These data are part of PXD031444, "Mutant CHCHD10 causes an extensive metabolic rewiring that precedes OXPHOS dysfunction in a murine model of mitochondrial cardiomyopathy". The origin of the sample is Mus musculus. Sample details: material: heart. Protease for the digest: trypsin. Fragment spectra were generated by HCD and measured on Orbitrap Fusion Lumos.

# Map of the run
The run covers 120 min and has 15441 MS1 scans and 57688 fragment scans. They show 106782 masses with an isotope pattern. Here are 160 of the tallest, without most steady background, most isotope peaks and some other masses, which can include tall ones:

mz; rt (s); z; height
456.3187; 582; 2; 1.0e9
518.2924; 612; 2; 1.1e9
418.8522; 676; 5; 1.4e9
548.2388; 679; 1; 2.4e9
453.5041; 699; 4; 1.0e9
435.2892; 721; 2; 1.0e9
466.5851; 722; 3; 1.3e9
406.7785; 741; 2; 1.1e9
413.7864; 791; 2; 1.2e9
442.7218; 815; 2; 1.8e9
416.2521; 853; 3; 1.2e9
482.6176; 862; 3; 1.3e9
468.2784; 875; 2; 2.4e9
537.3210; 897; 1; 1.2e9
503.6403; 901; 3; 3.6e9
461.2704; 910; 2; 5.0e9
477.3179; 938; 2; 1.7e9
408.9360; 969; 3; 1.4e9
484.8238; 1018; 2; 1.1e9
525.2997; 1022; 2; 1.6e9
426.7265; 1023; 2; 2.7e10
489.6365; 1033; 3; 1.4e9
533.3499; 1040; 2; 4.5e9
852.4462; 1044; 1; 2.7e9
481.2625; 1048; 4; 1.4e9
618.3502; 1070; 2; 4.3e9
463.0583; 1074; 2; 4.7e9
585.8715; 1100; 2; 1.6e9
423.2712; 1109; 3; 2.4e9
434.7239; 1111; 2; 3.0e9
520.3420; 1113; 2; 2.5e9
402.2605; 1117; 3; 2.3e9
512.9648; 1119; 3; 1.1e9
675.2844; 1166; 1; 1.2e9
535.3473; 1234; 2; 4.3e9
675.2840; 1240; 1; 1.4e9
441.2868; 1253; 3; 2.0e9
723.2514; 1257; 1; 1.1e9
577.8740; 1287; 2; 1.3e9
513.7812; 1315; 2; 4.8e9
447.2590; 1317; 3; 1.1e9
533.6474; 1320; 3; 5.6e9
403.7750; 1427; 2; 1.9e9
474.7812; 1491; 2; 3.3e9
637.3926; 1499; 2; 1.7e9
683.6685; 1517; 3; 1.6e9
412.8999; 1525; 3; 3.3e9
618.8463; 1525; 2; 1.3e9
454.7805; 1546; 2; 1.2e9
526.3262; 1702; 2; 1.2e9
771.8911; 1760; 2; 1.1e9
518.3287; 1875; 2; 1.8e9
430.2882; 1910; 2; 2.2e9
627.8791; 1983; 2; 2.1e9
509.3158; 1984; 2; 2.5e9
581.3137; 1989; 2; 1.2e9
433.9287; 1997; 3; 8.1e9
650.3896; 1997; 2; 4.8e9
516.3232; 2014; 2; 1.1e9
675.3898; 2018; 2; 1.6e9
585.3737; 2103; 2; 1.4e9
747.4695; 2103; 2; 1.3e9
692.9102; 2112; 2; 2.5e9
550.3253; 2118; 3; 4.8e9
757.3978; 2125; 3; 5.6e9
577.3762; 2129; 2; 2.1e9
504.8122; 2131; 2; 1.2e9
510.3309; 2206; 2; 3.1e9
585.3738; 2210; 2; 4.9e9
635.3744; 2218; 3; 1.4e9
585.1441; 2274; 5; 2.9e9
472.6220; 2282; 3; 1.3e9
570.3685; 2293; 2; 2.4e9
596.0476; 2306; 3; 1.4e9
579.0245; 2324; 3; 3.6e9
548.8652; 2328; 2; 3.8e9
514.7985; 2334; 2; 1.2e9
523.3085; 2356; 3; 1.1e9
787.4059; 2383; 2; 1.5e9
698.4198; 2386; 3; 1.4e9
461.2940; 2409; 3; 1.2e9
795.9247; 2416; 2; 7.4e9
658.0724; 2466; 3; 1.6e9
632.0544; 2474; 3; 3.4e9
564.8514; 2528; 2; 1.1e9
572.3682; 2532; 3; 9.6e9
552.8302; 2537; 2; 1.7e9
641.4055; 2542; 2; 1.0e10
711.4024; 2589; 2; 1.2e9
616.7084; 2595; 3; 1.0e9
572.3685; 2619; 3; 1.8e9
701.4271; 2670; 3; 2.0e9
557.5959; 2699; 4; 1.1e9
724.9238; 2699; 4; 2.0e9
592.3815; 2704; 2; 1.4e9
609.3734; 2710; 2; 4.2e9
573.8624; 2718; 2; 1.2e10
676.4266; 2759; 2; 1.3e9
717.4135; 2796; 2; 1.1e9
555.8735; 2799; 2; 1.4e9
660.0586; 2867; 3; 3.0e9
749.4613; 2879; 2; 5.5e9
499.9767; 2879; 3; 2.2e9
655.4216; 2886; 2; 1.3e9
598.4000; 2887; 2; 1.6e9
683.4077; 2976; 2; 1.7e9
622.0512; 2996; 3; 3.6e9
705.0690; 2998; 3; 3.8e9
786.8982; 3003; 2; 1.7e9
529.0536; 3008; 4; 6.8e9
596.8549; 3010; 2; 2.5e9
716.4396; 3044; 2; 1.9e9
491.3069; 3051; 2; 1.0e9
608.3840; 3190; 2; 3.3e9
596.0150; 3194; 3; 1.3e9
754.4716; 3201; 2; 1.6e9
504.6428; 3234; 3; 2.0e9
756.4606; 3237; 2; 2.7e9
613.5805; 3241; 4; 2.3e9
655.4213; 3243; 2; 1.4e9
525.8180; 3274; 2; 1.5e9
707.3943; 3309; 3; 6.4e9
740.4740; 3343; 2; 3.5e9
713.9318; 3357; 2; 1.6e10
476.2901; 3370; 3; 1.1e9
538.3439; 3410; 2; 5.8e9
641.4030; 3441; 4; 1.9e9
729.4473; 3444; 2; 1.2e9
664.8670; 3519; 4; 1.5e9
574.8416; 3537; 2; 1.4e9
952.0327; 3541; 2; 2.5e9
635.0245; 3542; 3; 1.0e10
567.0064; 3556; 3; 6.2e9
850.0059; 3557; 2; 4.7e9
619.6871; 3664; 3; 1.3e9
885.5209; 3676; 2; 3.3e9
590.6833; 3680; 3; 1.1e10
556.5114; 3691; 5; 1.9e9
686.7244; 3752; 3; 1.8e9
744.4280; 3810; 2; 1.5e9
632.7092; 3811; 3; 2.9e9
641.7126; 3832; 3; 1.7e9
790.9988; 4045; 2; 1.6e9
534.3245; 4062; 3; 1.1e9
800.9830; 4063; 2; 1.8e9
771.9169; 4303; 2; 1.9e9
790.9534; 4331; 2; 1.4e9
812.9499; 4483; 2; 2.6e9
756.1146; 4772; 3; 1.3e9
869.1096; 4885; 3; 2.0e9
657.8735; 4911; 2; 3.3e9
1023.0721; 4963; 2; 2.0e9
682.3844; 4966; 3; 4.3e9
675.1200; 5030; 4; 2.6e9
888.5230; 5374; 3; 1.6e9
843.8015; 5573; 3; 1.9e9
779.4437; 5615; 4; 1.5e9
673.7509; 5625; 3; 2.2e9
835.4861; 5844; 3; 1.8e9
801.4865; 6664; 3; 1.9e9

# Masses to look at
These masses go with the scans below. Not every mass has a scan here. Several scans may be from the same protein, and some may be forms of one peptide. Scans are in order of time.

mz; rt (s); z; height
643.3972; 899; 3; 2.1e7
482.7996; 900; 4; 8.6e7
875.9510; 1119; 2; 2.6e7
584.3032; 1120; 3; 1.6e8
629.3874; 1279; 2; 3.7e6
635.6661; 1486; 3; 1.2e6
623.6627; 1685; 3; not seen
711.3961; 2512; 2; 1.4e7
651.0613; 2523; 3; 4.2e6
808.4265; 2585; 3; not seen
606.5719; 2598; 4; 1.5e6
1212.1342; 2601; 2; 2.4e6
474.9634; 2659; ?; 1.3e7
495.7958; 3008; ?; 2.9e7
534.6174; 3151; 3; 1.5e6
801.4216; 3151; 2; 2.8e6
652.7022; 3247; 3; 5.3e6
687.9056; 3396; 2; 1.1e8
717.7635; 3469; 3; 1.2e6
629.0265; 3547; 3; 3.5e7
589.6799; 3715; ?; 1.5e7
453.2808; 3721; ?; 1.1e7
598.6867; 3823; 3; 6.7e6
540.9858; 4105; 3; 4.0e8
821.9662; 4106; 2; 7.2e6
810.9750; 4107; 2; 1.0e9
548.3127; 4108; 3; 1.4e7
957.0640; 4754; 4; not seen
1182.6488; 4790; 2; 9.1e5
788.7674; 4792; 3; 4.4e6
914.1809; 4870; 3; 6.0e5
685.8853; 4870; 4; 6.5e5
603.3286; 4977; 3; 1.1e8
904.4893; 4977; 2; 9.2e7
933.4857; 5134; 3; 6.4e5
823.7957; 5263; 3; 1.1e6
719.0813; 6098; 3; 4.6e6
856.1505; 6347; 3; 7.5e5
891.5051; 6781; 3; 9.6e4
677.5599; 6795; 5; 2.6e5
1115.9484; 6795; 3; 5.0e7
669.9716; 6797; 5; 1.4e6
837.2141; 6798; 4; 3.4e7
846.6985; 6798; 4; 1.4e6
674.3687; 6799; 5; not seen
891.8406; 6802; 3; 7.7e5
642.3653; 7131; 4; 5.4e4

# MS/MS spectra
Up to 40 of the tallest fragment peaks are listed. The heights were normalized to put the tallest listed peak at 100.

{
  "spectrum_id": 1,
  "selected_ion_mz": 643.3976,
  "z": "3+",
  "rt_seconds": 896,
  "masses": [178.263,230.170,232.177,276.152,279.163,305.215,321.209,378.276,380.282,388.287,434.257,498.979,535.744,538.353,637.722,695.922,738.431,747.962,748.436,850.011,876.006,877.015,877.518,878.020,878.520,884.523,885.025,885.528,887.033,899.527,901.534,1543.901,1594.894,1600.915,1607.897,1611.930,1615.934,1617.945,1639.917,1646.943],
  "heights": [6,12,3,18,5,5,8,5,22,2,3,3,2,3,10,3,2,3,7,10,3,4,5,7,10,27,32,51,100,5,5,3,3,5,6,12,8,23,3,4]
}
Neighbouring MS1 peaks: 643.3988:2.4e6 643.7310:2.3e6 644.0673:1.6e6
Ions assigned: 637.722 p-NH3(3+), 305.215 cleaved tag, 695.922 b7(2+), 747.962 y8(2+), 538.353 y2, 498.979 y8(3+), 434.257 b1, 738.431 y4
Best hit: (tmtpro)-EK(tmtpro)PARAESK(tmtpro), high
Protein: Very long-chain specific acyl-CoA dehydrogenase, mitochondrial (Acadvl, P50544)

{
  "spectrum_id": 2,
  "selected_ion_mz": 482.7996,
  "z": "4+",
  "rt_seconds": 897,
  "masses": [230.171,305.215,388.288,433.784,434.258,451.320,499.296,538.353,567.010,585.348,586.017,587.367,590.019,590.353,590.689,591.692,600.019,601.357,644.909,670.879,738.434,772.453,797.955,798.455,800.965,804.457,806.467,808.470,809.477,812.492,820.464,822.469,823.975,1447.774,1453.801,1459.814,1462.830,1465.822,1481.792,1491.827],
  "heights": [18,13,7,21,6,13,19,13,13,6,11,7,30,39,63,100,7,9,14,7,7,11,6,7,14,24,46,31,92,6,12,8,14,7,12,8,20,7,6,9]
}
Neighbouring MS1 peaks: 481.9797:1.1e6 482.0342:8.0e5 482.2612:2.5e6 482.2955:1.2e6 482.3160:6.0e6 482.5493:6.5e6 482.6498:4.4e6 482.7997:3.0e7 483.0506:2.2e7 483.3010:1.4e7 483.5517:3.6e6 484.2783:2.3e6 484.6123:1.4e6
Same neutral mass as scan 1, in a different charge state and at about the same time. Recurring here: scan 1's b1, y2 and y4.
Ions assigned: 433.784 b2(2+), 538.353 y2, 305.215 cleaved tag, 451.320 y1, 587.367 b5-NH3(2+), 738.434 y4, 434.258 b1
Best hit: (tmtpro)-EK(tmtpro)PARAESK(tmtpro), high
Protein: Very long-chain specific acyl-CoA dehydrogenase, mitochondrial (Acadvl, P50544)

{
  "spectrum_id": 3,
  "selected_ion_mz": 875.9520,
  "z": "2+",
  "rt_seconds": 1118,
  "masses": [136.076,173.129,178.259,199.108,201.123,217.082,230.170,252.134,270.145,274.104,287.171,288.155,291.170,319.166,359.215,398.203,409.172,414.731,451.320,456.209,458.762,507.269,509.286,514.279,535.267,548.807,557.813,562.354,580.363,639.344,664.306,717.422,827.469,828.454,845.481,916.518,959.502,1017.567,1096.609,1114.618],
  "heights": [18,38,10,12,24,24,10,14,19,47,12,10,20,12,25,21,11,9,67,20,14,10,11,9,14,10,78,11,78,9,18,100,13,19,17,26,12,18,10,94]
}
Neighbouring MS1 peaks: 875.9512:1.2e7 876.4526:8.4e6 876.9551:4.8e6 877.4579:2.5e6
Ions assigned: 717.422 y3, 1114.618 y7, 557.813 y7(2+), 580.363 y2, 451.320 y1, 274.104 internal SEG, 173.129 a2, 916.518 y5, 201.123 b2, 217.082 internal SE, 398.203 internal PTAQ, 456.209 b5-H2O, 828.454 y4-NH3, 270.145 b3-H2O, 664.306 internal PTAQHE, 1017.567 y6, 136.076 immonium Y, 845.481 y4, 535.267 internal PTAQH, 827.469 y4-H2O, 199.108 internal PT, 509.286 y6(2+), 562.354 y2-H2O, 548.807 y7-H2O(2+), 288.155 b3, 1096.609 y7-H2O, 639.344 y8(2+)
Best hit: SLSEGYPTAQHEK(tmtpro), very high
Protein: Very long-chain specific acyl-CoA dehydrogenase, mitochondrial (Acadvl, P50544)

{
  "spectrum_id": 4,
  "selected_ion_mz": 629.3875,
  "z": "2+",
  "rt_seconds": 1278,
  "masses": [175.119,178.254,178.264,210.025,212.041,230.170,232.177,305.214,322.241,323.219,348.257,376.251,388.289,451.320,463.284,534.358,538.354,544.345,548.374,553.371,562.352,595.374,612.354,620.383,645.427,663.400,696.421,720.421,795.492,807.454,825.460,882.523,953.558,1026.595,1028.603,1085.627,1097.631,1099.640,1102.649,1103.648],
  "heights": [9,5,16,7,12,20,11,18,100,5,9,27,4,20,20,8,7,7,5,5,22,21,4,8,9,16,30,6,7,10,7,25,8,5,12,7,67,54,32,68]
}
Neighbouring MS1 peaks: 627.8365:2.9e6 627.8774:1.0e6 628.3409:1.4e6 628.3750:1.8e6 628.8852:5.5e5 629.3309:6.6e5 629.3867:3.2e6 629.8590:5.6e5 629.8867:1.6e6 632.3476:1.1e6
Ions assigned: 696.421 y4, 376.251 b1, 882.523 y6, 562.352 b3, 595.374 y3, 463.284 b2, 451.320 y1, 305.214 cleaved tag, 663.400 b4, 807.454 b6, 348.257 a1, 620.383 p-H2O(2+), 534.358 a3, 538.354 y2, 795.492 y5, 544.345 b3-H2O, 720.421 b5
Best hit: (tmtpro)-ASVTGSK(tmtpro), very high
Protein: Cardiomyopathy-associated protein 5 (Cmya5, Q70KF4)

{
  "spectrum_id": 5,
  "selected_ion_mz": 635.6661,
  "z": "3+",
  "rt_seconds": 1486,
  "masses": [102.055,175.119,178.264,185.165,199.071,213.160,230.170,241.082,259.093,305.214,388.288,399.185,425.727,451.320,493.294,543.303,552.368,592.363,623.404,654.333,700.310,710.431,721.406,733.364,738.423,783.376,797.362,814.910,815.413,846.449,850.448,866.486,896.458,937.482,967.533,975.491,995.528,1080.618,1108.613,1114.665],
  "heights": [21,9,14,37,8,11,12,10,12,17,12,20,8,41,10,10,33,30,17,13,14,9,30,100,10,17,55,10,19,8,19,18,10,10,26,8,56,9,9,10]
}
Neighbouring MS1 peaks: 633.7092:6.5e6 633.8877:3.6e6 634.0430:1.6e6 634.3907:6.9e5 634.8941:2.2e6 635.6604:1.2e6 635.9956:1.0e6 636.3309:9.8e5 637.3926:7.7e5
Ions assigned: 451.320 y1, 552.368 y2, 721.406 b4, 592.363 b3, 102.055 immonium E, 850.448 b5, 623.404 y3, 305.214 cleaved tag, 493.294 b2, 937.482 b6
Best hit: (tmtpro)-STVEESSEEATK(tmtpro), high
Protein: Cardiomyopathy-associated protein 5 (Cmya5, Q70KF4)

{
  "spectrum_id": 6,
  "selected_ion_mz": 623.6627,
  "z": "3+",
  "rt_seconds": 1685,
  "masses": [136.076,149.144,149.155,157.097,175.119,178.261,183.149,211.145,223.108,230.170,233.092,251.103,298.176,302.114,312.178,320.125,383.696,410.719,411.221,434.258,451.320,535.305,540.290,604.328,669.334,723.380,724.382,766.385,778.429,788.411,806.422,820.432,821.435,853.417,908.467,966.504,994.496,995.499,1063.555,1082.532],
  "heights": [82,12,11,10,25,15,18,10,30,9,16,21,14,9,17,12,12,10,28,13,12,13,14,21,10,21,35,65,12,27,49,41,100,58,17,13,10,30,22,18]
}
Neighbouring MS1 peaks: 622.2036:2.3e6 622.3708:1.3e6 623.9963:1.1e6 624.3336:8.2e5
Ions assigned: 766.385 y6, 853.417 y7, 806.422 b5, 788.411 b5-H2O, 175.119 y1, 1063.555 y9, 604.328 b3-H2O, 312.178 y2, 540.290 y4, 298.176 internal SPL, 966.504 y8, 535.305 b2, 434.258 b1, 383.696 y6(2+), 778.429 a5, 669.334 y5
Best hit: (tmtpro)-ETSPSPLSPEVEHR, very high
Protein: Cardiomyopathy-associated protein 5 (Cmya5, Q70KF4)

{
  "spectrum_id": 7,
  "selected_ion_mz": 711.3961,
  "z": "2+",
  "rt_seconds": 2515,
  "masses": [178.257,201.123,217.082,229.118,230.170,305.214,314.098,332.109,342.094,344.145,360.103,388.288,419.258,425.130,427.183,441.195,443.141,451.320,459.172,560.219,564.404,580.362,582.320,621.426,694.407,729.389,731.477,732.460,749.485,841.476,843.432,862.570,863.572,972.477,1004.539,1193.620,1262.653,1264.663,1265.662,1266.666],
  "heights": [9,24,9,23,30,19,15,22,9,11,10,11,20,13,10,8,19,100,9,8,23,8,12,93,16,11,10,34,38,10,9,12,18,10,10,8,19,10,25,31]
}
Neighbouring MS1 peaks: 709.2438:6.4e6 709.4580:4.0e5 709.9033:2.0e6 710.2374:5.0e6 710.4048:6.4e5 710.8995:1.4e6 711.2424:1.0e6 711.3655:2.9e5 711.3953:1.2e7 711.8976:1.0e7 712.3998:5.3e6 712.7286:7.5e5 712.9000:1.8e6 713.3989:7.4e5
Ions assigned: 451.320 y1, 621.426 y3, 749.485 y4, 732.460 y4-NH3, 201.123 a2, 564.404 y2, 229.118 b2, 332.109 internal DDT, 305.214 cleaved tag, 314.098 internal DDT-H2O, 862.570 y5, 344.145 b3, 360.103 internal EDD, 731.477 y4-H2O, 217.082 internal DT, 459.172 b4, 342.094 internal EDD-H2O, 560.219 b5
Best hit: VEDDTLQGLK(tmtpro), very high
Protein: Very long-chain specific acyl-CoA dehydrogenase, mitochondrial (Acadvl, P50544)

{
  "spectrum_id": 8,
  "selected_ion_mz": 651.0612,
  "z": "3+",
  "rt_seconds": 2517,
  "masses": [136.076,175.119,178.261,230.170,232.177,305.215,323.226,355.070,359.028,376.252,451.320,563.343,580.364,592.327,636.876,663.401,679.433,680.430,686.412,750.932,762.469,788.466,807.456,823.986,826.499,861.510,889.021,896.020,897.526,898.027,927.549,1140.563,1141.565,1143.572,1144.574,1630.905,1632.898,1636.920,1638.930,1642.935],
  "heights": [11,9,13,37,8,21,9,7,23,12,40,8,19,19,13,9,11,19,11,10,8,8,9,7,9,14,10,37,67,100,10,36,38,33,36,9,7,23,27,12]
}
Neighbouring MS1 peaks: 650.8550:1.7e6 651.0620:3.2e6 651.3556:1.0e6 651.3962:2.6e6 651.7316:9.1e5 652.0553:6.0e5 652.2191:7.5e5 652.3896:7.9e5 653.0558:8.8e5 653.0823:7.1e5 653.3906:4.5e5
Ions assigned: 451.320 y1, 305.215 cleaved tag, 592.327 b3, 580.364 y2, 680.430 y6(2+), 636.876 b6(2+), 376.252 b1, 679.433 y3, 686.412 b7(2+), 927.549 y5, 750.932 b8(2+), 826.499 y4, 563.343 b5(2+), 788.466 y8(2+)
Best hit: (tmtpro)-ATDK(tmtpro)TFVEK(tmtpro), very high
Protein: Myosin-10 (Myh10, Q61879)

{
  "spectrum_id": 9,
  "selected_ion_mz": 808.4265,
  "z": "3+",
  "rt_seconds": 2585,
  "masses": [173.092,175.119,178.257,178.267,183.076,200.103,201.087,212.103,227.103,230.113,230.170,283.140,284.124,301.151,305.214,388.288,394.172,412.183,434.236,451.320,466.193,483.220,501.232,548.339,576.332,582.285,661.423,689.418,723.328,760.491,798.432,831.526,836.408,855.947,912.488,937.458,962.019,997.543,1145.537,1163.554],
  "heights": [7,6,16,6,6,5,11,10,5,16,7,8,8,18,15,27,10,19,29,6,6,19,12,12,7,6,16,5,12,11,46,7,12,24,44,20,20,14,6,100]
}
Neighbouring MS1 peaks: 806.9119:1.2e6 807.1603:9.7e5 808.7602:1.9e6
Ions assigned: 1163.554 y11, 798.432 y12(2+), 912.488 y14(2+), 434.236 y4, 855.947 y13(2+), 937.458 y9, 962.019 y15(2+), 483.220 b5-H2O, 412.183 b4-H2O, 301.151 internal ATQ, 230.113 internal TQ, 661.423 internal LDK(tmtpro), 305.214 cleaved tag, 997.543 y16(2+), 501.232 b5, 548.339 internal DK(tmtpro), 836.408 y8, 723.328 y7, 201.087 b2, 760.491 internal VLDK(tmtpro), 212.103 internal TQ-H2O, 283.140 internal ATQ-H2O, 284.124 b3-H2O, 173.092 a2, 582.285 y11(2+), 183.076 b2-H2O, 175.119 y1, 1145.537 y11-H2O, 227.103 internal PE, 200.103 internal QA
Best hit: EATQAVLDK(tmtpro)PETLSSDASTR, very high
Protein: Very long-chain specific acyl-CoA dehydrogenase, mitochondrial (Acadvl, P50544)

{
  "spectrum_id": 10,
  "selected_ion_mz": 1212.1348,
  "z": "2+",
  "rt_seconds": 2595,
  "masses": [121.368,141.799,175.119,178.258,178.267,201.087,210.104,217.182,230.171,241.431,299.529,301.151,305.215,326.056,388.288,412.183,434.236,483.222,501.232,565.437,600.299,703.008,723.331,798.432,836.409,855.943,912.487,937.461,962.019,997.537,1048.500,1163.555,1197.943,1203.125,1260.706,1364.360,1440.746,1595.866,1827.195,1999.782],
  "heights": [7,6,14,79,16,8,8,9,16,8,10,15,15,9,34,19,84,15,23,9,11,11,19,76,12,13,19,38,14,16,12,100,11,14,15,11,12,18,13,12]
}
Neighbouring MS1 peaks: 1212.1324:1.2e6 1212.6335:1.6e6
The same neutral mass as scan 9, at another charge and at about the same time. Recurring here: scan 9's y8, y9, y11, y12(2+), y13(2+), y14(2+), y15(2+) and y16(2+).
Ions assigned: 1163.555 y11, 434.236 y4, 798.432 y12(2+), 937.461 y9, 501.232 b5, 412.183 b4-H2O, 912.487 y14(2+), 723.331 y7, 1595.866 y12, 997.537 y16(2+), 301.151 internal ATQ, 483.222 b5-H2O, 305.215 cleaved tag, 1260.706 b9, 962.019 y15(2+), 1203.125 p-H2O(2+), 175.119 y1, 855.943 y13(2+), 836.409 y8, 1048.500 y10-H2O, 600.299 b6, 201.087 b2
Best hit: EATQAVLDK(tmtpro)PETLSSDASTR, very high
Protein: Very long-chain specific acyl-CoA dehydrogenase, mitochondrial (Acadvl, P50544)

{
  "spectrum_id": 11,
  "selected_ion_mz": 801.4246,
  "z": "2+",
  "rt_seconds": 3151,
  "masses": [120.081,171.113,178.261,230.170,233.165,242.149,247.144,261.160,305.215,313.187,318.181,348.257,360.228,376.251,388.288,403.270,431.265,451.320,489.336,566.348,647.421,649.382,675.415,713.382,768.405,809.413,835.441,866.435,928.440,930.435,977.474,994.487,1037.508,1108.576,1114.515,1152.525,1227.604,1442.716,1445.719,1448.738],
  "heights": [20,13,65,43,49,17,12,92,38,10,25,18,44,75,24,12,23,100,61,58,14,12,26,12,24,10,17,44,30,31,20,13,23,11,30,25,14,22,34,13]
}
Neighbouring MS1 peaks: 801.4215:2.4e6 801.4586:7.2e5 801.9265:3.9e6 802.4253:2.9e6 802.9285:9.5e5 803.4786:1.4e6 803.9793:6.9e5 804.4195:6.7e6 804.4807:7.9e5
Ions assigned: 451.320 y1, 261.160 b2, 566.348 y2, 233.165 a2, 866.435 y5-CH4SO, 360.228 b3, 305.215 cleaved tag, 930.435 y5, 318.181 internal FVA, 431.265 b4, 120.081 immonium F, 713.382 y3, 649.382 y3-CH4SO, 403.270 a4, 809.413 y4-CH4SO, 313.187 internal ALQ
Best hit: LFVALQGC(cam)M(ox)DK(tmtpro), very high
Protein: Very long-chain specific acyl-CoA dehydrogenase, mitochondrial (Acadvl, P50544)

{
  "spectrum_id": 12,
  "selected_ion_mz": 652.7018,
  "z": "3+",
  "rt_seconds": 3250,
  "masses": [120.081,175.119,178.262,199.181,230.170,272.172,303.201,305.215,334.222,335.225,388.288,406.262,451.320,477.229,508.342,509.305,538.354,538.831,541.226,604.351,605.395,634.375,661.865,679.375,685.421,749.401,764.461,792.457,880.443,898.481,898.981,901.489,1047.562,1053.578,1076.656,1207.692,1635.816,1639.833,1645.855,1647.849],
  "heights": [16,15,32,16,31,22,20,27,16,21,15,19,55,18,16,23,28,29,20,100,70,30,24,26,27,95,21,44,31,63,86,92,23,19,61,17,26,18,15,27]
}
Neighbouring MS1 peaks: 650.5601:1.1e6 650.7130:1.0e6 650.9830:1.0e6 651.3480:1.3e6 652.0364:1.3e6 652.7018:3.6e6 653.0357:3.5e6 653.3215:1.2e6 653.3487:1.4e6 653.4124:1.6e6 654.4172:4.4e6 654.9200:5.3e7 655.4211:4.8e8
Ions assigned: 604.351 y7(2+), 749.401 b4, 1076.656 y6, 880.443 b5, 634.375 b3, 538.831 y6(2+), 305.215 cleaved tag, 661.865 y8(2+), 272.172 y2, 406.262 b1, 1207.692 y7, 120.081 immonium F, 175.119 y1
Best hit: (tmtpro)-TIDDMPQFK(tmtpro)PR, very high
Protein: Cardiomyopathy-associated protein 5 (Cmya5, Q70KF4)

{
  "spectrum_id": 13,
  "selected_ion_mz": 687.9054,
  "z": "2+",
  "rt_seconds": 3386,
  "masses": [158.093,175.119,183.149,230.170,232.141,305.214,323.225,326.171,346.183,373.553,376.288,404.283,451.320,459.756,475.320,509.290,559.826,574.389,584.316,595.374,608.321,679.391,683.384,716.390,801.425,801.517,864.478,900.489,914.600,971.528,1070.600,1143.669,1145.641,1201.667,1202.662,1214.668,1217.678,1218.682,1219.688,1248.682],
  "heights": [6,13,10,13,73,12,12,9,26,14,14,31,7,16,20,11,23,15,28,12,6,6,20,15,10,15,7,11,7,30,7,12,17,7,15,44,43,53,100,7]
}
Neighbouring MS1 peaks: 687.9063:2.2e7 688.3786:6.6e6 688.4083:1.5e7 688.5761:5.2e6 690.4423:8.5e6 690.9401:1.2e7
Ions assigned: 232.141 y2, 404.283 b1, 971.528 y9, 475.320 b2, 801.517 b5, 574.389 b3, 376.288 a1, 175.119 y1, 1143.669 b8, 305.214 cleaved tag, 900.489 y8, 801.425 y7, 914.600 b6, 158.093 y1-NH3, 679.391 p-NH3(2+)
Best hit: (tmtpro)-VAVNILNN(deam)GR, high; or (tmtpro)-VAVNILN(deam)NGR, very low
The doubt is over which residue is modified.
Protein: Very long-chain specific acyl-CoA dehydrogenase, mitochondrial (Acadvl, P50544)

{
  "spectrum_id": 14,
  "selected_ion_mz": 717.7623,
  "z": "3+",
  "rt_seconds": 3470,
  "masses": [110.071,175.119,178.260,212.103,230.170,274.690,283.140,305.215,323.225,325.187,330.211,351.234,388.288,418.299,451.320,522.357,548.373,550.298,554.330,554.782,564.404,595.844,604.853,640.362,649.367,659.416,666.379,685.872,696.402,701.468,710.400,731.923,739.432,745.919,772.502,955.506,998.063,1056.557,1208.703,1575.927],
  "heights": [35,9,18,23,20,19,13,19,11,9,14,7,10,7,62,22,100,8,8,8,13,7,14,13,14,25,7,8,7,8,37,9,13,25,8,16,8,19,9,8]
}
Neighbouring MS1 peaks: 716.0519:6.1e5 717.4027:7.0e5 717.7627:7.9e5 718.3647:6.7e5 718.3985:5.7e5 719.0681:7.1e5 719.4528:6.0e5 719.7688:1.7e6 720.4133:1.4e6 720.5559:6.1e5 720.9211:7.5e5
Ions assigned: 548.373 y2, 451.320 y1, 710.400 b9(2+), 745.919 b10(2+), 212.103 internal PN, 305.215 cleaved tag, 274.690 y2(2+), 604.853 b7(2+), 283.140 internal PNA, 1208.703 b7, 554.330 b6(2+), 595.844 b7-H2O(2+)
Best hit: (tmtpro)-QRYEILTPNAIPK(tmtpro), very high
Protein: Myosin-10 (Myh10, Q61879) (or a close relative)

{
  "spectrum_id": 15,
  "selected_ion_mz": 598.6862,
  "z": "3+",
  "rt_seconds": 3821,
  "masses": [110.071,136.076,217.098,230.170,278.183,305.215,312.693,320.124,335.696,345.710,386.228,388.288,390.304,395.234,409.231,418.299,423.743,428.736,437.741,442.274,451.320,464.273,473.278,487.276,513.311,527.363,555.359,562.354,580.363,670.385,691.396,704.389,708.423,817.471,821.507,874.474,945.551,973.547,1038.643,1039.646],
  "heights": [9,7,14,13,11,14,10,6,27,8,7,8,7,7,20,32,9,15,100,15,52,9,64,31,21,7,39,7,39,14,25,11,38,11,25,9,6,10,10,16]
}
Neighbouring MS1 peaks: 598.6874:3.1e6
Ions assigned: 437.741 b5(2+), 451.320 y1, 580.363 y2, 555.359 b2, 708.423 y3, 418.299 b1, 487.276 b6(2+), 335.696 b3(2+), 691.396 y3-NH3, 821.507 y4, 409.231 b4(2+), 428.736 b5-H2O(2+), 305.215 cleaved tag, 670.385 b3, 278.183 b2(2+), 973.547 b6, 110.071 immonium H, 874.474 b5, 345.710 y3-H2O(2+), 527.363 a2, 562.354 y2-H2O, 390.304 a1, 945.551 a6, 320.124 internal N(deam)FG
Best hit: (tmtpro)-IHN(deam)FGVIQEK(tmtpro), very high
Protein: Very long-chain specific acyl-CoA dehydrogenase, mitochondrial (Acadvl, P50544)

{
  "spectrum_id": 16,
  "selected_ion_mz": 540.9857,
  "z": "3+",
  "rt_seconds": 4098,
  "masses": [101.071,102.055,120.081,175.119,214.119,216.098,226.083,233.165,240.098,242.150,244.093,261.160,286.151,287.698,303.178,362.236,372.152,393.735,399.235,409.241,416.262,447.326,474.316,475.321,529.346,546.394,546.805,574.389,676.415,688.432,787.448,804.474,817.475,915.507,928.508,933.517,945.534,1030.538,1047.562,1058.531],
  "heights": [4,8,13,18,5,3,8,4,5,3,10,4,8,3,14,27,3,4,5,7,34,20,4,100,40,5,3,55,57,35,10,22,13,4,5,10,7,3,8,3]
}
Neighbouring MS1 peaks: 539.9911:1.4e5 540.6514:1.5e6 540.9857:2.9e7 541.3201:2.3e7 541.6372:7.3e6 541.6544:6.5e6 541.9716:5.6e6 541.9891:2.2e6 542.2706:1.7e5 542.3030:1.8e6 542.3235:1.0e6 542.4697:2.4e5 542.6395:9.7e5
Ions assigned: 475.321 b2, 676.415 y5, 574.389 b3, 529.346 y4, 688.432 b4, 416.262 y3, 362.236 b1, 804.474 y6, 447.326 a2, 175.119 y1, 303.178 y2, 120.081 immonium F, 817.475 b5, 787.448 y6-NH3, 933.517 y7, 244.093 internal NE, 286.151 y2-NH3, 226.083 internal NE-H2O, 1047.562 y8, 102.055 immonium E, 945.534 b6, 399.235 y3-NH3, 546.394 a3, 214.119 internal VN, 928.508 b6-NH3, 233.165 internal FL-CO, 101.071 immonium Q, 915.507 y7-H2O, 261.160 internal FL, 216.098 internal NE-CO, 242.150 internal LQ, 372.152 internal NEQ, 1030.538 y8-NH3
Best hit: (tmtpro)-GIVNEQFLLQR, very high
Protein: Very long-chain specific acyl-CoA dehydrogenase, mitochondrial (Acadvl, P50544)

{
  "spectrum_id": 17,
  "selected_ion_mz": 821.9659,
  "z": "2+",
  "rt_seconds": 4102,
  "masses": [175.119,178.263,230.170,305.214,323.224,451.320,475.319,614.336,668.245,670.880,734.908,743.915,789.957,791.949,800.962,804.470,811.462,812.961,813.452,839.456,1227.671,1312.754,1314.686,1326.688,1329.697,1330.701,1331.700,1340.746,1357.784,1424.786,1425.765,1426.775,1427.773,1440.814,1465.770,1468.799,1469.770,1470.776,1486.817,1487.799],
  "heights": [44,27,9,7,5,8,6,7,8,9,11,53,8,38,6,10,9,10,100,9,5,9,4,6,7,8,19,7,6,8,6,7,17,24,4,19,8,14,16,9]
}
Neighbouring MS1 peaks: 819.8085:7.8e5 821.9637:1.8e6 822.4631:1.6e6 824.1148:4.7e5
Compared with scan 16, this peptide measures about 21.98 Da heavier. Shared peaks include that scan's b2, y1 and y6. Shifted by that mass: scan 16's b5 to 839.456.
Ions assigned: 813.452 p-NH3(2+), 175.119 y1, 1440.814 a10, 1468.799 b10, 804.470 y6, 812.961 p-H2O(2+), 1312.754 a9, 811.462 a5, 839.456 b5, 305.214 cleaved tag, 1340.746 b9, 475.319 b2, 1227.671 b8
Best hit: (tmtpro)-GIVNEQFLLQR with a sodium ion in place of a proton (+21.982 Da) (unlocalised), high
Protein: Very long-chain specific acyl-CoA dehydrogenase, mitochondrial (Acadvl, P50544)

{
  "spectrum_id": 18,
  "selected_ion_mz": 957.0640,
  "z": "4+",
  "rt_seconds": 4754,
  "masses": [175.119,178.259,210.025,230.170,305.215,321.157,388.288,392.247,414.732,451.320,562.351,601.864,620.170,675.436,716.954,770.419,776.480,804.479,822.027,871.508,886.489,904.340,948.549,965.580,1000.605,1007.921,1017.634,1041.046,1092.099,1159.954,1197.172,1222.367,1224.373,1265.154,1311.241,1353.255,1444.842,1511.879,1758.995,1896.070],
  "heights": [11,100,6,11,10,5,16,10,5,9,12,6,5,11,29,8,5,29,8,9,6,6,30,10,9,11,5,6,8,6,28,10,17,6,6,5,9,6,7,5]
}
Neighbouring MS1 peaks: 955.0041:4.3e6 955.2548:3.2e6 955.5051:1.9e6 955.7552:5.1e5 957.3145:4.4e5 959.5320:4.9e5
Ions assigned: 948.549 y15(2+), 716.954 b8(2+), 804.479 b5, 1197.172 y20(2+), 562.351 b3, 675.436 b4, 1007.921 y23(3+), 175.119 y1, 305.215 cleaved tag, 392.247 b1, 965.580 b13(2+), 871.508 y13(2+), 1444.842 y10, 1000.605 b7, 822.027 b10(2+), 1092.099 y18(2+), 770.419 y7, 601.864 y8(2+), 1896.070 y15, 776.480 a5
Best hit: (tmtpro)-SLGIEPVK(tmtpro)PIGTEPGPSILEK(tmtpro)GPAELQR, high
Protein: Cardiomyopathy-associated protein 5 (Cmya5, Q70KF4)

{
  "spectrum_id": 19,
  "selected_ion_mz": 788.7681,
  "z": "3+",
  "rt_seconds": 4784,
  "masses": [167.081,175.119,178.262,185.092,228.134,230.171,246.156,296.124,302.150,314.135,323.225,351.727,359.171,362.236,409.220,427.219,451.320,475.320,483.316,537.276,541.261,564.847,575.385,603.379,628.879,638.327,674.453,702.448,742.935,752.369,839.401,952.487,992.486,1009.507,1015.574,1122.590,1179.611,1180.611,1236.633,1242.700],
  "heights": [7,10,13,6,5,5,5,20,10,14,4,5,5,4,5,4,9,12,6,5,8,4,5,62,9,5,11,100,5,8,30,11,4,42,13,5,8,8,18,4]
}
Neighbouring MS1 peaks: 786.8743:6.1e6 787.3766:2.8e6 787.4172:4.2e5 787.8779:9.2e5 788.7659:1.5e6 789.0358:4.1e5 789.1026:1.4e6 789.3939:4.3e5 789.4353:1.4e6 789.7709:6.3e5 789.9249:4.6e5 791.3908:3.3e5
Ions assigned: 702.448 b4, 603.379 b3, 1009.507 y9, 839.401 y7, 296.124 internal PSE-H2O, 1236.633 y12, 314.135 internal PSE, 1015.574 b7, 475.320 b2, 674.453 a4, 952.487 y8, 175.119 y1, 752.369 y6, 1180.611 y11+i, 541.261 internal PSELGG, 1179.611 y11, 167.081 internal PS-H2O, 185.092 internal PS, 638.327 y5, 537.276 y4, 409.220 y3, 246.156 y2, 228.134 internal QV, 575.385 a3, 1122.590 y10, 992.486 y9-NH3, 362.236 b1, 427.219 internal PSEL, 1242.700 b10
Best hit: (tmtpro)-GLQVPSELGGLGLSNTQYAR, very high
Protein: Very long-chain specific acyl-CoA dehydrogenase, mitochondrial (Acadvl, P50544)

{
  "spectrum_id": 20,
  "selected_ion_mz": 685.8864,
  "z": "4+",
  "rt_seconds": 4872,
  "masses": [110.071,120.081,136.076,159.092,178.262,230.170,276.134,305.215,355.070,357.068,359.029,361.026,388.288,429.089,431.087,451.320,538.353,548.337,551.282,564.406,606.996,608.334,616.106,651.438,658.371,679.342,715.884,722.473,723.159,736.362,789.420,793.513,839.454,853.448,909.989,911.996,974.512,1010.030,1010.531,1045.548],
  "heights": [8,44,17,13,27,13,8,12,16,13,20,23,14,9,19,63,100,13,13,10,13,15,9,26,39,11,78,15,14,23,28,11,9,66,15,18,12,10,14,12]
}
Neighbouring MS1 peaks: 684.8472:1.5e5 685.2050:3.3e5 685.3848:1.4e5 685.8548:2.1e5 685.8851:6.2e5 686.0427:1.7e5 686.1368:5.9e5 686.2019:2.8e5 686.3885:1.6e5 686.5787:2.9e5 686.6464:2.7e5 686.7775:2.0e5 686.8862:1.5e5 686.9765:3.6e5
Ions assigned: 538.353 y2, 715.884 b7(2+), 853.448 b9(2+), 451.320 y1, 120.081 immonium F, 658.371 b6(2+), 789.420 b8(2+), 651.438 y3, 736.362 b4, 909.989 b10(2+), 722.473 y4, 1010.531 b12(2+)+i, 548.337 internal K(tmtpro)D, 551.282 b2, 305.215 cleaved tag, 1045.548 b13(2+), 974.512 b11(2+), 793.513 y5, 679.342 b3, 1010.030 b12(2+), 276.134 internal FQ
Best hit: (tmtpro)-MDQGFK(tmtpro)DFQIEAAISK(tmtpro), very high
Protein: Very long-chain specific acyl-CoA dehydrogenase, mitochondrial (Acadvl, P50544)

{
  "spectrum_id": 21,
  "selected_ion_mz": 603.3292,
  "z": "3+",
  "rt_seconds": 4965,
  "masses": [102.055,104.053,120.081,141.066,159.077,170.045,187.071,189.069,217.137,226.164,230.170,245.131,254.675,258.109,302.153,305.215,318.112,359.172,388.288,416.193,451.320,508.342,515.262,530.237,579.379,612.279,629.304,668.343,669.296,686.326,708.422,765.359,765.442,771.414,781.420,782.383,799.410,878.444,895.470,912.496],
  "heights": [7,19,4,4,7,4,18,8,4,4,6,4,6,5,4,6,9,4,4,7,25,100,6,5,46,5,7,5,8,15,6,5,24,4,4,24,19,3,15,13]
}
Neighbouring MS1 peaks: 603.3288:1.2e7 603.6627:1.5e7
Ions assigned: 508.342 y2, 579.379 y3, 451.320 y1, 782.383 b8-NH3, 765.442 y5, 104.053 immonium M, 799.410 b8, 187.071 internal GE, 686.326 b7, 895.470 b9-NH3, 912.496 b9, 318.112 internal MGE, 189.069 internal MG, 669.296 b7-NH3, 159.077 internal GE-CO, 102.055 immonium E, 416.193 b4, 629.304 b6, 254.675 y2(2+), 305.215 cleaved tag, 708.422 y4, 515.262 internal PFGNV, 530.237 b5, 612.279 b6-NH3, 258.109 internal GEA, 226.164 y1(2+), 302.153 internal PFG, 771.414 a8, 217.137 internal LM-CO, 245.131 internal LM, 120.081 immonium F, 359.172 b3
Best hit: NPFGNVGLLMGEAGK(tmtpro), very high
Protein: Very long-chain specific acyl-CoA dehydrogenase, mitochondrial (Acadvl, P50544)

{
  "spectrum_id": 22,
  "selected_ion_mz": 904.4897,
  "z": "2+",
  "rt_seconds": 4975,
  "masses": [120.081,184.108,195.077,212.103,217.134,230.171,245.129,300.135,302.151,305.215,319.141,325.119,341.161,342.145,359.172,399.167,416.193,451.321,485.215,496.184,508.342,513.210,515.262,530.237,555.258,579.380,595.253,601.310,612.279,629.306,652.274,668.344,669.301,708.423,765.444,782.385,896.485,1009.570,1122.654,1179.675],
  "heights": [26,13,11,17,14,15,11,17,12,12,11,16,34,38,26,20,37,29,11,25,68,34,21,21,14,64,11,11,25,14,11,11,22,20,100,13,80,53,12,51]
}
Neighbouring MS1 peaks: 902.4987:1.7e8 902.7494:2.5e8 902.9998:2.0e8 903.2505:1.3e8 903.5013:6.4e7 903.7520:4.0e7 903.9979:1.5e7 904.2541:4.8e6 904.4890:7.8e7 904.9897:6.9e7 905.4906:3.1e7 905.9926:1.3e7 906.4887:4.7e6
Same neutral mass as scan 21, at another charge and at about the same time. The peaks in common include that scan's b4, b5, b6, y1, y2, y3, y4 and y5.
Ions assigned: 765.444 y5, 896.485 y6, 508.342 y2, 579.380 y3, 1009.570 y7, 1179.675 y9, 342.145 b3-NH3, 416.193 b4, 341.161 b3-H2O, 513.210 b5-NH3, 451.321 y1, 359.172 b3, 120.081 immonium F, 612.279 b6-NH3, 669.301 b7-NH3, 515.262 internal PFGNV, 530.237 b5, 708.423 y4, 399.167 b4-NH3, 212.103 b2, 629.306 b6, 217.134 internal PF-CO, 184.108 a2, 782.385 b8-NH3, 305.215 cleaved tag, 302.151 internal PFG, 1122.654 y8, 319.141 internal FGN, 245.129 internal PF, 195.077 b2-NH3, 601.310 a6
Best hit: NPFGNVGLLMGEAGK(tmtpro), very high
Protein: Very long-chain specific acyl-CoA dehydrogenase, mitochondrial (Acadvl, P50544)

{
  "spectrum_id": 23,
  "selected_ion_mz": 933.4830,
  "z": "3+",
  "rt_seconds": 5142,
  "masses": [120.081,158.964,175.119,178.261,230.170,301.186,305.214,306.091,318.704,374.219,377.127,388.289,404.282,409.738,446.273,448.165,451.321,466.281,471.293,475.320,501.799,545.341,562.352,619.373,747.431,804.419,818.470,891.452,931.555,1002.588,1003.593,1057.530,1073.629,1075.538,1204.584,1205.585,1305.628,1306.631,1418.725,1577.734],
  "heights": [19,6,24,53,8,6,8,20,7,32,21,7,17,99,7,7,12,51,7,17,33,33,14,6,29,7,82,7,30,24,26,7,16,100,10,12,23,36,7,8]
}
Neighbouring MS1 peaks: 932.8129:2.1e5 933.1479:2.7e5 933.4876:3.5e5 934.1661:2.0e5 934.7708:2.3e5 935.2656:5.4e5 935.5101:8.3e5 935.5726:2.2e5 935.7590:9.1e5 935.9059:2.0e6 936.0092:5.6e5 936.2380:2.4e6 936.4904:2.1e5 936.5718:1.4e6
Ions assigned: 1075.538 y11, 818.470 b6, 1306.631 y13+i, 545.341 y5, 931.555 b7, 747.431 b5, 1003.593 b8+i, 175.119 y1, 1002.588 b8, 1305.628 y13, 120.081 immonium F, 404.282 b1, 475.320 b2, 1073.629 b9, 562.352 b3, 1205.585 y12+i, 1204.584 y12, 305.214 cleaved tag, 804.419 y8, 1057.530 y11-H2O, 446.273 y4, 1418.725 y14, 891.452 y9, 619.373 b4
Best hit: (tmtpro)-VASGQALAAFC(cam)LTEPSSGSDVASIR, very high
Protein: Very long-chain specific acyl-CoA dehydrogenase, mitochondrial (Acadvl, P50544)

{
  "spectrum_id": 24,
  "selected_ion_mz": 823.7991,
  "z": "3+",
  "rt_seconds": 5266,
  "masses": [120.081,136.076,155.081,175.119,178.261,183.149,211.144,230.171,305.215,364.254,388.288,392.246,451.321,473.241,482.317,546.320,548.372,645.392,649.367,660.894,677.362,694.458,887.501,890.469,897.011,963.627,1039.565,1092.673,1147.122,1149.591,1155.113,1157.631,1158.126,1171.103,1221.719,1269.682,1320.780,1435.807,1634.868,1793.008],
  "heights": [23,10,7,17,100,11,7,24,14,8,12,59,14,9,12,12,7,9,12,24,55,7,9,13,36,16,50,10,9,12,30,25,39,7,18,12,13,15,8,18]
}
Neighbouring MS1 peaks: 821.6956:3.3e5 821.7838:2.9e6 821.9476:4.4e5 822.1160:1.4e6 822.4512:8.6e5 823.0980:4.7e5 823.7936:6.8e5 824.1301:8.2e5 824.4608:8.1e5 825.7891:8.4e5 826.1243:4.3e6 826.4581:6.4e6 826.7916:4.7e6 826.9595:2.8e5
Ions assigned: 392.246 b1, 677.362 b4, 1039.565 y16(2+), 897.011 y13(2+), 660.894 y9(2+), 120.081 immonium F, 1221.719 y8, 1793.008 y13, 175.119 y1, 963.627 y6, 1435.807 y10, 305.215 cleaved tag, 1320.780 y9, 546.320 b3, 649.367 a4, 482.317 y6(2+), 1149.591 b8, 183.149 internal PL-CO, 1092.673 y7, 473.241 internal PLFD, 887.501 b6, 364.254 a1, 155.081 internal PG, 211.144 internal PL, 694.458 y3
Best hit: (tmtpro)-SPGMPLFDVEEGVLSK(tmtpro)R, very high
Protein: Cardiomyopathy-associated protein 5 (Cmya5, Q70KF4)

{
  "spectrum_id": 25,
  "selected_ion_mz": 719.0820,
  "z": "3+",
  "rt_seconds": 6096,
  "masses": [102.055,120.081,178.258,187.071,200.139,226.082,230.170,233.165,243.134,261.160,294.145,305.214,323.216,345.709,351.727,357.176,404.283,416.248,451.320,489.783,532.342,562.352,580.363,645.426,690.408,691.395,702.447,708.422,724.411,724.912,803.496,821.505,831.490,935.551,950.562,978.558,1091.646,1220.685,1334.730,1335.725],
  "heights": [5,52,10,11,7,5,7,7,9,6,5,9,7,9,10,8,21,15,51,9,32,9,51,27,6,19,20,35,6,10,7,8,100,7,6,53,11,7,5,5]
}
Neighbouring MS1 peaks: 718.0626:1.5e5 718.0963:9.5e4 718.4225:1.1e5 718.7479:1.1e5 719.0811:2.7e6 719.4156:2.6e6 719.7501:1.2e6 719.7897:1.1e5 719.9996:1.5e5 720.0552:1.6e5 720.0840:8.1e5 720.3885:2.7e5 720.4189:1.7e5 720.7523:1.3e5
Ions assigned: 831.490 b5, 978.558 b6, 120.081 immonium F, 580.363 y2, 451.320 y1, 708.422 y3, 532.342 b2, 645.426 b3, 404.283 b1, 702.447 b4, 691.395 y3-NH3, 187.071 internal GE, 1091.646 b7, 243.134 internal LE, 345.709 y3-H2O(2+), 562.352 y2-H2O, 305.214 cleaved tag, 821.505 y4, 357.176 internal LEN, 803.496 y4-H2O, 935.551 y5, 233.165 internal FL-CO, 1220.685 b8, 950.562 a6, 261.160 internal FL, 690.408 y3-H2O, 102.055 immonium E, 1335.725 b9+i, 1334.730 b9
Best hit: (tmtpro)-VQLGEFLENLQEK(tmtpro), very high
Protein: Cardiomyopathy-associated protein 5 (Cmya5, Q70KF4)

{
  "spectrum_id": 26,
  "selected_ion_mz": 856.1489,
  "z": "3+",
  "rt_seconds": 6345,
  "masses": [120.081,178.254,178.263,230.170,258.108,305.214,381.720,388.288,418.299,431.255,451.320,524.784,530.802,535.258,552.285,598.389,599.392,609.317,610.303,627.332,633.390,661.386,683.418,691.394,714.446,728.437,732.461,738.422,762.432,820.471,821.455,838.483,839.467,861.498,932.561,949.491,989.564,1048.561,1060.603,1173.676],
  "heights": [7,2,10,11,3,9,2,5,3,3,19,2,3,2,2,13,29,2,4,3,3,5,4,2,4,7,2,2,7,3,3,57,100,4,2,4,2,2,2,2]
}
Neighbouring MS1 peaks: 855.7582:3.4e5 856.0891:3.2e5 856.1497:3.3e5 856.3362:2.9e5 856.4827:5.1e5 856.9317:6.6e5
Ions assigned: 451.320 y1, 305.214 cleaved tag, 762.432 b5, 120.081 immonium F, 861.498 b6, 714.446 y4-H2O, 633.390 y3, 431.255 b2-H2O, 932.561 y6, 732.461 y4, 989.564 b7, 1060.603 b8, 691.394 b4, 1173.676 b9
Best hit: (tmtpro)-SGELAVQALDQFATVVE(-h2o)AK(tmtpro), high
Protein: Very long-chain specific acyl-CoA dehydrogenase, mitochondrial (Acadvl, P50544)

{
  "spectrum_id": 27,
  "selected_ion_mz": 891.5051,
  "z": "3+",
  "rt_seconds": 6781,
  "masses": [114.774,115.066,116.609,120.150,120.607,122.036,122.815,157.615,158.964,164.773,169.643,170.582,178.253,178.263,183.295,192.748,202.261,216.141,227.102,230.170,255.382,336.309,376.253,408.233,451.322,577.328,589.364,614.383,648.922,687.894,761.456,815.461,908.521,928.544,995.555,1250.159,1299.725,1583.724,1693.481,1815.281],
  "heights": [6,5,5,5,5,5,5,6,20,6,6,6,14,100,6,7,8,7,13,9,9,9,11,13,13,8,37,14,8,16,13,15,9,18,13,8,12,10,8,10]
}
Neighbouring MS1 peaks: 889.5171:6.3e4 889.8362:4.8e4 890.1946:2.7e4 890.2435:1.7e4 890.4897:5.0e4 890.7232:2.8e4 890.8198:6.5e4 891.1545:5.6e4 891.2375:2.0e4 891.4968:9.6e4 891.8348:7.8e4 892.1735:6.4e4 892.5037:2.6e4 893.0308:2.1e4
Ions assigned: 589.364 b3, 928.544 b6, 815.461 b5, 614.383 y2, 995.555 y5, 761.456 y3, 451.322 y1, 1299.725 b9, 376.253 b1, 908.521 y4
Best hit: (tmtpro)-AVNPELLEEPPALSFFYK(tmtpro), very high
Protein: Cardiomyopathy-associated protein 5 (Cmya5, Q70KF4)

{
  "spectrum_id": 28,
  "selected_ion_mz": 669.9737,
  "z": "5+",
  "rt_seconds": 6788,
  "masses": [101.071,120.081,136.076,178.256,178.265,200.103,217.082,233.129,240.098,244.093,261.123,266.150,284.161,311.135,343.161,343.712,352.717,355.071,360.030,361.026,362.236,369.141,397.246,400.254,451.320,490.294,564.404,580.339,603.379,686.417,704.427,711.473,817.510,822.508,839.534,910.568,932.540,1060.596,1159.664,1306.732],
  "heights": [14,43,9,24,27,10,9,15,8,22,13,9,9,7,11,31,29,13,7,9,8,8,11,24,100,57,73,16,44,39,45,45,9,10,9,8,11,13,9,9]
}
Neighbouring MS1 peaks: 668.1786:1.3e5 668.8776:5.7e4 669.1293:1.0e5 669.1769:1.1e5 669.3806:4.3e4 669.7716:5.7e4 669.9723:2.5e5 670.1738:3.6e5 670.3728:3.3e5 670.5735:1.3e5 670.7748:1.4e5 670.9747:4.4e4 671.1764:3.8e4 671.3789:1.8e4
Ions assigned: 451.320 y1, 564.404 y2, 490.294 b2, 704.427 b4, 711.473 y3, 603.379 b3, 120.081 immonium F, 686.417 b4-H2O, 244.093 internal DQ, 233.129 internal PY-CO, 101.071 immonium Q, 261.123 internal PY, 1060.596 b7, 932.540 b6, 397.246 internal PSVL, 343.161 internal DQV, 822.508 y4-NH3, 200.103 internal QA, 284.161 internal PSV, 1306.732 b9, 817.510 b5, 136.076 immonium Y, 839.534 y4, 1159.664 b8, 266.150 internal PSV-H2O, 217.082 internal SE, 910.568 y5, 362.236 b1
Best hit: (tmtpro)-GQLTIDQVFPYPSVLSEEQAQFLK(tmtpro), very high
Protein: Very long-chain specific acyl-CoA dehydrogenase, mitochondrial (Acadvl, P50544)

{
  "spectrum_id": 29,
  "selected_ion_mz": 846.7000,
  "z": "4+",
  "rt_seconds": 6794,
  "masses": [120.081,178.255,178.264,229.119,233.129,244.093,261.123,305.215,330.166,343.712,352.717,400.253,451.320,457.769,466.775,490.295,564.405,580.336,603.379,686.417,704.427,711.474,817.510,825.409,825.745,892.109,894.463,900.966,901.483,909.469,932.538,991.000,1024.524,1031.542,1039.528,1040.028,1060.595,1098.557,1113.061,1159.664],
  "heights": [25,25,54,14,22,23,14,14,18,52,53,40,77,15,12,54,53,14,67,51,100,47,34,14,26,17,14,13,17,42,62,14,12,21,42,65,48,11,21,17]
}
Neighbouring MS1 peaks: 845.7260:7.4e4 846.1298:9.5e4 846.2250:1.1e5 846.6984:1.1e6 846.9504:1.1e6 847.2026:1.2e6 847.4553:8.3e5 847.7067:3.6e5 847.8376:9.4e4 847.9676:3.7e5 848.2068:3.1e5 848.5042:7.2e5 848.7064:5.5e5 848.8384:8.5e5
Against scan 28, the neutral mass is about 37.94 Da heavier. Shared peaks include scan 28's b4, b5, b6, b7, b8, y1, y2 and y3.
Ions assigned: 704.427 b4, 451.320 y1, 603.379 b3, 1040.028 y15(2+)+i, 932.538 b6, 490.295 b2, 564.405 y2, 686.417 b4-H2O, 1060.595 b7, 711.474 y3, 909.469 y13(2+), 1039.528 y15(2+), 817.510 b5, 120.081 immonium F, 244.093 internal DQ, 233.129 internal PY-CO, 1113.061 y16(2+), 330.166 internal TID, 1159.664 b8, 991.000 y14(2+), 305.215 cleaved tag, 261.123 internal PY, 229.119 internal ID
Best hit: (tmtpro)-GQLTIDQVFPYPSVLSEEQAQFLK(tmtpro), carrying a calcium ion in place of two protons (+37.947 Da) at an undetermined site, high
Protein: Very long-chain specific acyl-CoA dehydrogenase, mitochondrial (Acadvl, P50544)

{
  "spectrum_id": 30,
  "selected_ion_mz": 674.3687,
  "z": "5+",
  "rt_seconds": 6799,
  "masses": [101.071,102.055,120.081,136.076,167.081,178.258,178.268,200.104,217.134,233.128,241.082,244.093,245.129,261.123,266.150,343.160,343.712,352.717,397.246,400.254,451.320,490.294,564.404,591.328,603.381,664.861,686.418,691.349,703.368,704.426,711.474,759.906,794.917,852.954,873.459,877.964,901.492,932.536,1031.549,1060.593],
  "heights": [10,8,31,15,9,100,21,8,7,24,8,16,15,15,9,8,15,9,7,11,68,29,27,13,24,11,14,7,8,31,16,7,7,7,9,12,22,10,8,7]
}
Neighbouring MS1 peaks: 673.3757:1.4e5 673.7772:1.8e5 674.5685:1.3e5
Relative to scan 28, this peptide measures about 21.97 Da heavier. Shared peaks include scan 28's b2, b3, b4, b6, b7, y1, y2 and y3.
Ions assigned: 451.320 y1, 120.081 immonium F, 704.426 b4, 490.294 b2, 564.404 y2, 603.381 b3, 233.128 internal PY-CO, 901.492 y13(2+), 244.093 internal DQ, 711.474 y3, 261.123 internal PY, 245.129 internal FP, 136.076 immonium Y, 686.418 b4-H2O, 932.536 b6, 101.071 immonium Q, 343.160 internal DQV, 200.104 internal QA, 102.055 immonium E, 1031.549 y15(2+), 703.368 y9(2+), 217.134 internal FP-CO, 1060.593 b7, 852.954 y12(2+), 759.906 y10(2+), 397.246 internal PSVL
Best hit: (tmtpro)-GQLTIDQVFPYPSVLSEEQAQFLK(tmtpro) with a sodium ion in place of a proton (+21.982 Da) (unlocalised), high
Protein: Very long-chain specific acyl-CoA dehydrogenase, mitochondrial (Acadvl, P50544)

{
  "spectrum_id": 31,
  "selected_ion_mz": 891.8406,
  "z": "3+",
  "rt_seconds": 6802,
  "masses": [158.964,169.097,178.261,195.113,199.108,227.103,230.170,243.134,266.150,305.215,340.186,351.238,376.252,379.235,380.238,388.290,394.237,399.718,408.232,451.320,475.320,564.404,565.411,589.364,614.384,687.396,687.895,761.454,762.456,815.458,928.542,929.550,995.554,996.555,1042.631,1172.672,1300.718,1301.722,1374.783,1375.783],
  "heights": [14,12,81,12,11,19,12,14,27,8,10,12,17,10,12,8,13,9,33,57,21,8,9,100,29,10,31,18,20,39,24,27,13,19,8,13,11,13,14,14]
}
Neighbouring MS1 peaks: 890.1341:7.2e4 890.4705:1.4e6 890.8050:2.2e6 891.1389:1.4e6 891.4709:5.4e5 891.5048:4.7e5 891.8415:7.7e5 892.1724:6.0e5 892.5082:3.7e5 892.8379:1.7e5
Ions assigned: 589.364 b3, 451.320 y1, 815.458 b5, 687.895 y9(2+)+i, 614.384 y2, 266.150 internal PPA, 929.550 b6+i, 928.542 b6, 475.320 b2, 762.456 y3+i, 996.555 y5+i, 761.454 y3, 376.252 b1, 995.554 y5, 340.186 internal PEL, 379.235 internal PPAL, 687.396 y9(2+), 305.215 cleaved tag
Best hit: (tmtpro)-AVNPELLEEPPALSFFYK(tmtpro) selected as M+1, high
Protein: Cardiomyopathy-associated protein 5 (Cmya5, Q70KF4)

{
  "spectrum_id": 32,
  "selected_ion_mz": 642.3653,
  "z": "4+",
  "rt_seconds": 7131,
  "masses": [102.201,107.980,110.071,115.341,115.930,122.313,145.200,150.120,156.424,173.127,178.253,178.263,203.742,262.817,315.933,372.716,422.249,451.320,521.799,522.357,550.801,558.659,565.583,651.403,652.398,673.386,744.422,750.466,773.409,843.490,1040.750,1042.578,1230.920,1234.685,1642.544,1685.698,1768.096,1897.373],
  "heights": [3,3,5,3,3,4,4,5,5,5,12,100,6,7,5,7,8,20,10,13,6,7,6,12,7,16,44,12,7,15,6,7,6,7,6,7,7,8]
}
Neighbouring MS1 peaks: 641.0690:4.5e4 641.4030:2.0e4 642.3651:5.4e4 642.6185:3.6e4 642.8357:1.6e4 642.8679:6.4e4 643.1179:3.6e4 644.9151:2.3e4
Ions assigned: 744.422 b5, 451.320 y1, 673.386 b4, 843.490 b6, 522.357 y2, 651.403 y3, 750.466 y4, 1042.578 b8
Best hit: (tmtpro)-S(-h2o)GELAVQALDQFATVVEAK(tmtpro), very low; or (tmtpro)-SGE(-h2o)LAVQALDQFATVVEAK(tmtpro), very low
The doubt is over which residue is modified.
Protein: Very long-chain specific acyl-CoA dehydrogenase, mitochondrial (Acadvl, P50544), if the peptide is right

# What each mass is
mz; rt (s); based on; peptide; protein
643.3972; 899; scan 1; (tmtpro)-EK(tmtpro)PARAESK(tmtpro); Acadvl
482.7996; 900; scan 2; (tmtpro)-EK(tmtpro)PARAESK(tmtpro); Acadvl
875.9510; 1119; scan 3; SLSEGYPTAQHEK(tmtpro); Acadvl
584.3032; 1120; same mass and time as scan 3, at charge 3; SLSEGYPTAQHEK(tmtpro); Acadvl
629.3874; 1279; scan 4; (tmtpro)-ASVTGSK(tmtpro); Cmya5
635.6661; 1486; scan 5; (tmtpro)-STVEESSEEATK(tmtpro); Cmya5
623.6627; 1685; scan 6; (tmtpro)-ETSPSPLSPEVEHR; Cmya5
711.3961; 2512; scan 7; VEDDTLQGLK(tmtpro); Acadvl
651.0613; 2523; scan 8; (tmtpro)-ATDK(tmtpro)TFVEK(tmtpro); Myh10
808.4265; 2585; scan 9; EATQAVLDK(tmtpro)PETLSSDASTR; Acadvl
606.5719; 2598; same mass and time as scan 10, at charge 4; EATQAVLDK(tmtpro)PETLSSDASTR; Acadvl
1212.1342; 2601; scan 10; EATQAVLDK(tmtpro)PETLSSDASTR; Acadvl
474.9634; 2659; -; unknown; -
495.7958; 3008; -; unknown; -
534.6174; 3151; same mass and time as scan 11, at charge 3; LFVALQGC(cam)M(ox)DK(tmtpro); Acadvl
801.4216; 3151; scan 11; LFVALQGC(cam)M(ox)DK(tmtpro); Acadvl
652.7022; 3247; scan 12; (tmtpro)-TIDDMPQFK(tmtpro)PR; Cmya5
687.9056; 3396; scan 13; (tmtpro)-VAVNILNN(deam)GR (site uncertain); Acadvl
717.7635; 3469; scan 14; (tmtpro)-QRYEILTPNAIPK(tmtpro); Myh10 (or a close relative)
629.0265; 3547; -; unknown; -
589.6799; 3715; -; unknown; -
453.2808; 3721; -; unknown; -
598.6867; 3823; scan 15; (tmtpro)-IHN(deam)FGVIQEK(tmtpro); Acadvl
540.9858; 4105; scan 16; (tmtpro)-GIVNEQFLLQR; Acadvl
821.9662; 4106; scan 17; (tmtpro)-GIVNEQFLLQR and a sodium ion in place of a proton (+21.982 Da), position not fixed by the fragments; Acadvl
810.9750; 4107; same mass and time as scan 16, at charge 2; (tmtpro)-GIVNEQFLLQR; Acadvl
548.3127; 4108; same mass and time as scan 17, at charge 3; (tmtpro)-GIVNEQFLLQR + a sodium ion in place of a proton (+21.982 Da) (site open); Acadvl
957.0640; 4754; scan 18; (tmtpro)-SLGIEPVK(tmtpro)PIGTEPGPSILEK(tmtpro)GPAELQR; Cmya5
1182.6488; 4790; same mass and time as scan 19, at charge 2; (tmtpro)-GLQVPSELGGLGLSNTQYAR; Acadvl
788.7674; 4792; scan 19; (tmtpro)-GLQVPSELGGLGLSNTQYAR; Acadvl
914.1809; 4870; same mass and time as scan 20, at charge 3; (tmtpro)-MDQGFK(tmtpro)DFQIEAAISK(tmtpro); Acadvl
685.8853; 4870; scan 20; (tmtpro)-MDQGFK(tmtpro)DFQIEAAISK(tmtpro); Acadvl
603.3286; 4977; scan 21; NPFGNVGLLMGEAGK(tmtpro); Acadvl
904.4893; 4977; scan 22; NPFGNVGLLMGEAGK(tmtpro); Acadvl
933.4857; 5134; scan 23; (tmtpro)-VASGQALAAFC(cam)LTEPSSGSDVASIR; Acadvl
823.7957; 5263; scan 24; (tmtpro)-SPGMPLFDVEEGVLSK(tmtpro)R; Cmya5
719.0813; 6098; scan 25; (tmtpro)-VQLGEFLENLQEK(tmtpro); Cmya5
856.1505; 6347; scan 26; (tmtpro)-SGELAVQALDQFATVVE(-h2o)AK(tmtpro); Acadvl
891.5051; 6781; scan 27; (tmtpro)-AVNPELLEEPPALSFFYK(tmtpro); Cmya5
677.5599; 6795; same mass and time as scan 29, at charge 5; (tmtpro)-GQLTIDQVFPYPSVLSEEQAQFLK(tmtpro) plus a calcium ion in place of two protons (+37.947 Da), site not determined; Acadvl
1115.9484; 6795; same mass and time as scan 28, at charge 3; (tmtpro)-GQLTIDQVFPYPSVLSEEQAQFLK(tmtpro); Acadvl
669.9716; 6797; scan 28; (tmtpro)-GQLTIDQVFPYPSVLSEEQAQFLK(tmtpro); Acadvl
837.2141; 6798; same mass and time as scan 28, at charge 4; (tmtpro)-GQLTIDQVFPYPSVLSEEQAQFLK(tmtpro); Acadvl
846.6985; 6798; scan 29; (tmtpro)-GQLTIDQVFPYPSVLSEEQAQFLK(tmtpro) + a calcium ion in place of two protons (+37.947 Da) (site open); Acadvl
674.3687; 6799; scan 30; (tmtpro)-GQLTIDQVFPYPSVLSEEQAQFLK(tmtpro) plus a sodium ion in place of a proton (+21.982 Da), site not determined; Acadvl
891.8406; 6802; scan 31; (tmtpro)-AVNPELLEEPPALSFFYK(tmtpro) selected as M+1; Cmya5
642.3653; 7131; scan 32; (tmtpro)-S(-h2o)GELAVQALDQFATVVEAK(tmtpro) (only a guess); Acadvl, if the peptide is right

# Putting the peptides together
- Scans 1, 2, 3, 7, 9, 10, 11, 13, 15, 16, 17, 19, 20, 21, 22, 23, 26, 28, 29 and 30: 14 peptides of Very long-chain specific acyl-CoA dehydrogenase, mitochondrial (Acadvl, P50544). These scans cover residues 44-72, 81-104, 129-138, 144-163, 206-230, 333-342, 374-383, 405-420, 471-481, 494-508, 533-551, 558-568 and 589-601 of its 656 residues. Scan 32 may belong here too.
- Scans 4, 5, 6, 12, 18, 24, 25, 27 and 31: 8 peptides of Cardiomyopathy-associated protein 5 (Cmya5, Q70KF4). These scans cover residues 765-778, 1002-1012, 1705-1732, 1814-1820, 2751-2762, 2830-2846, 2855-2872 and 3217-3229 of its 3739 residues.
- Scans 8 and 14: 2 peptides of Myosin-10 (Myh10, Q61879). These scans cover residues 544-552 and 726-738 of its 1976 residues. 1 of the peptides could also come from a close relative.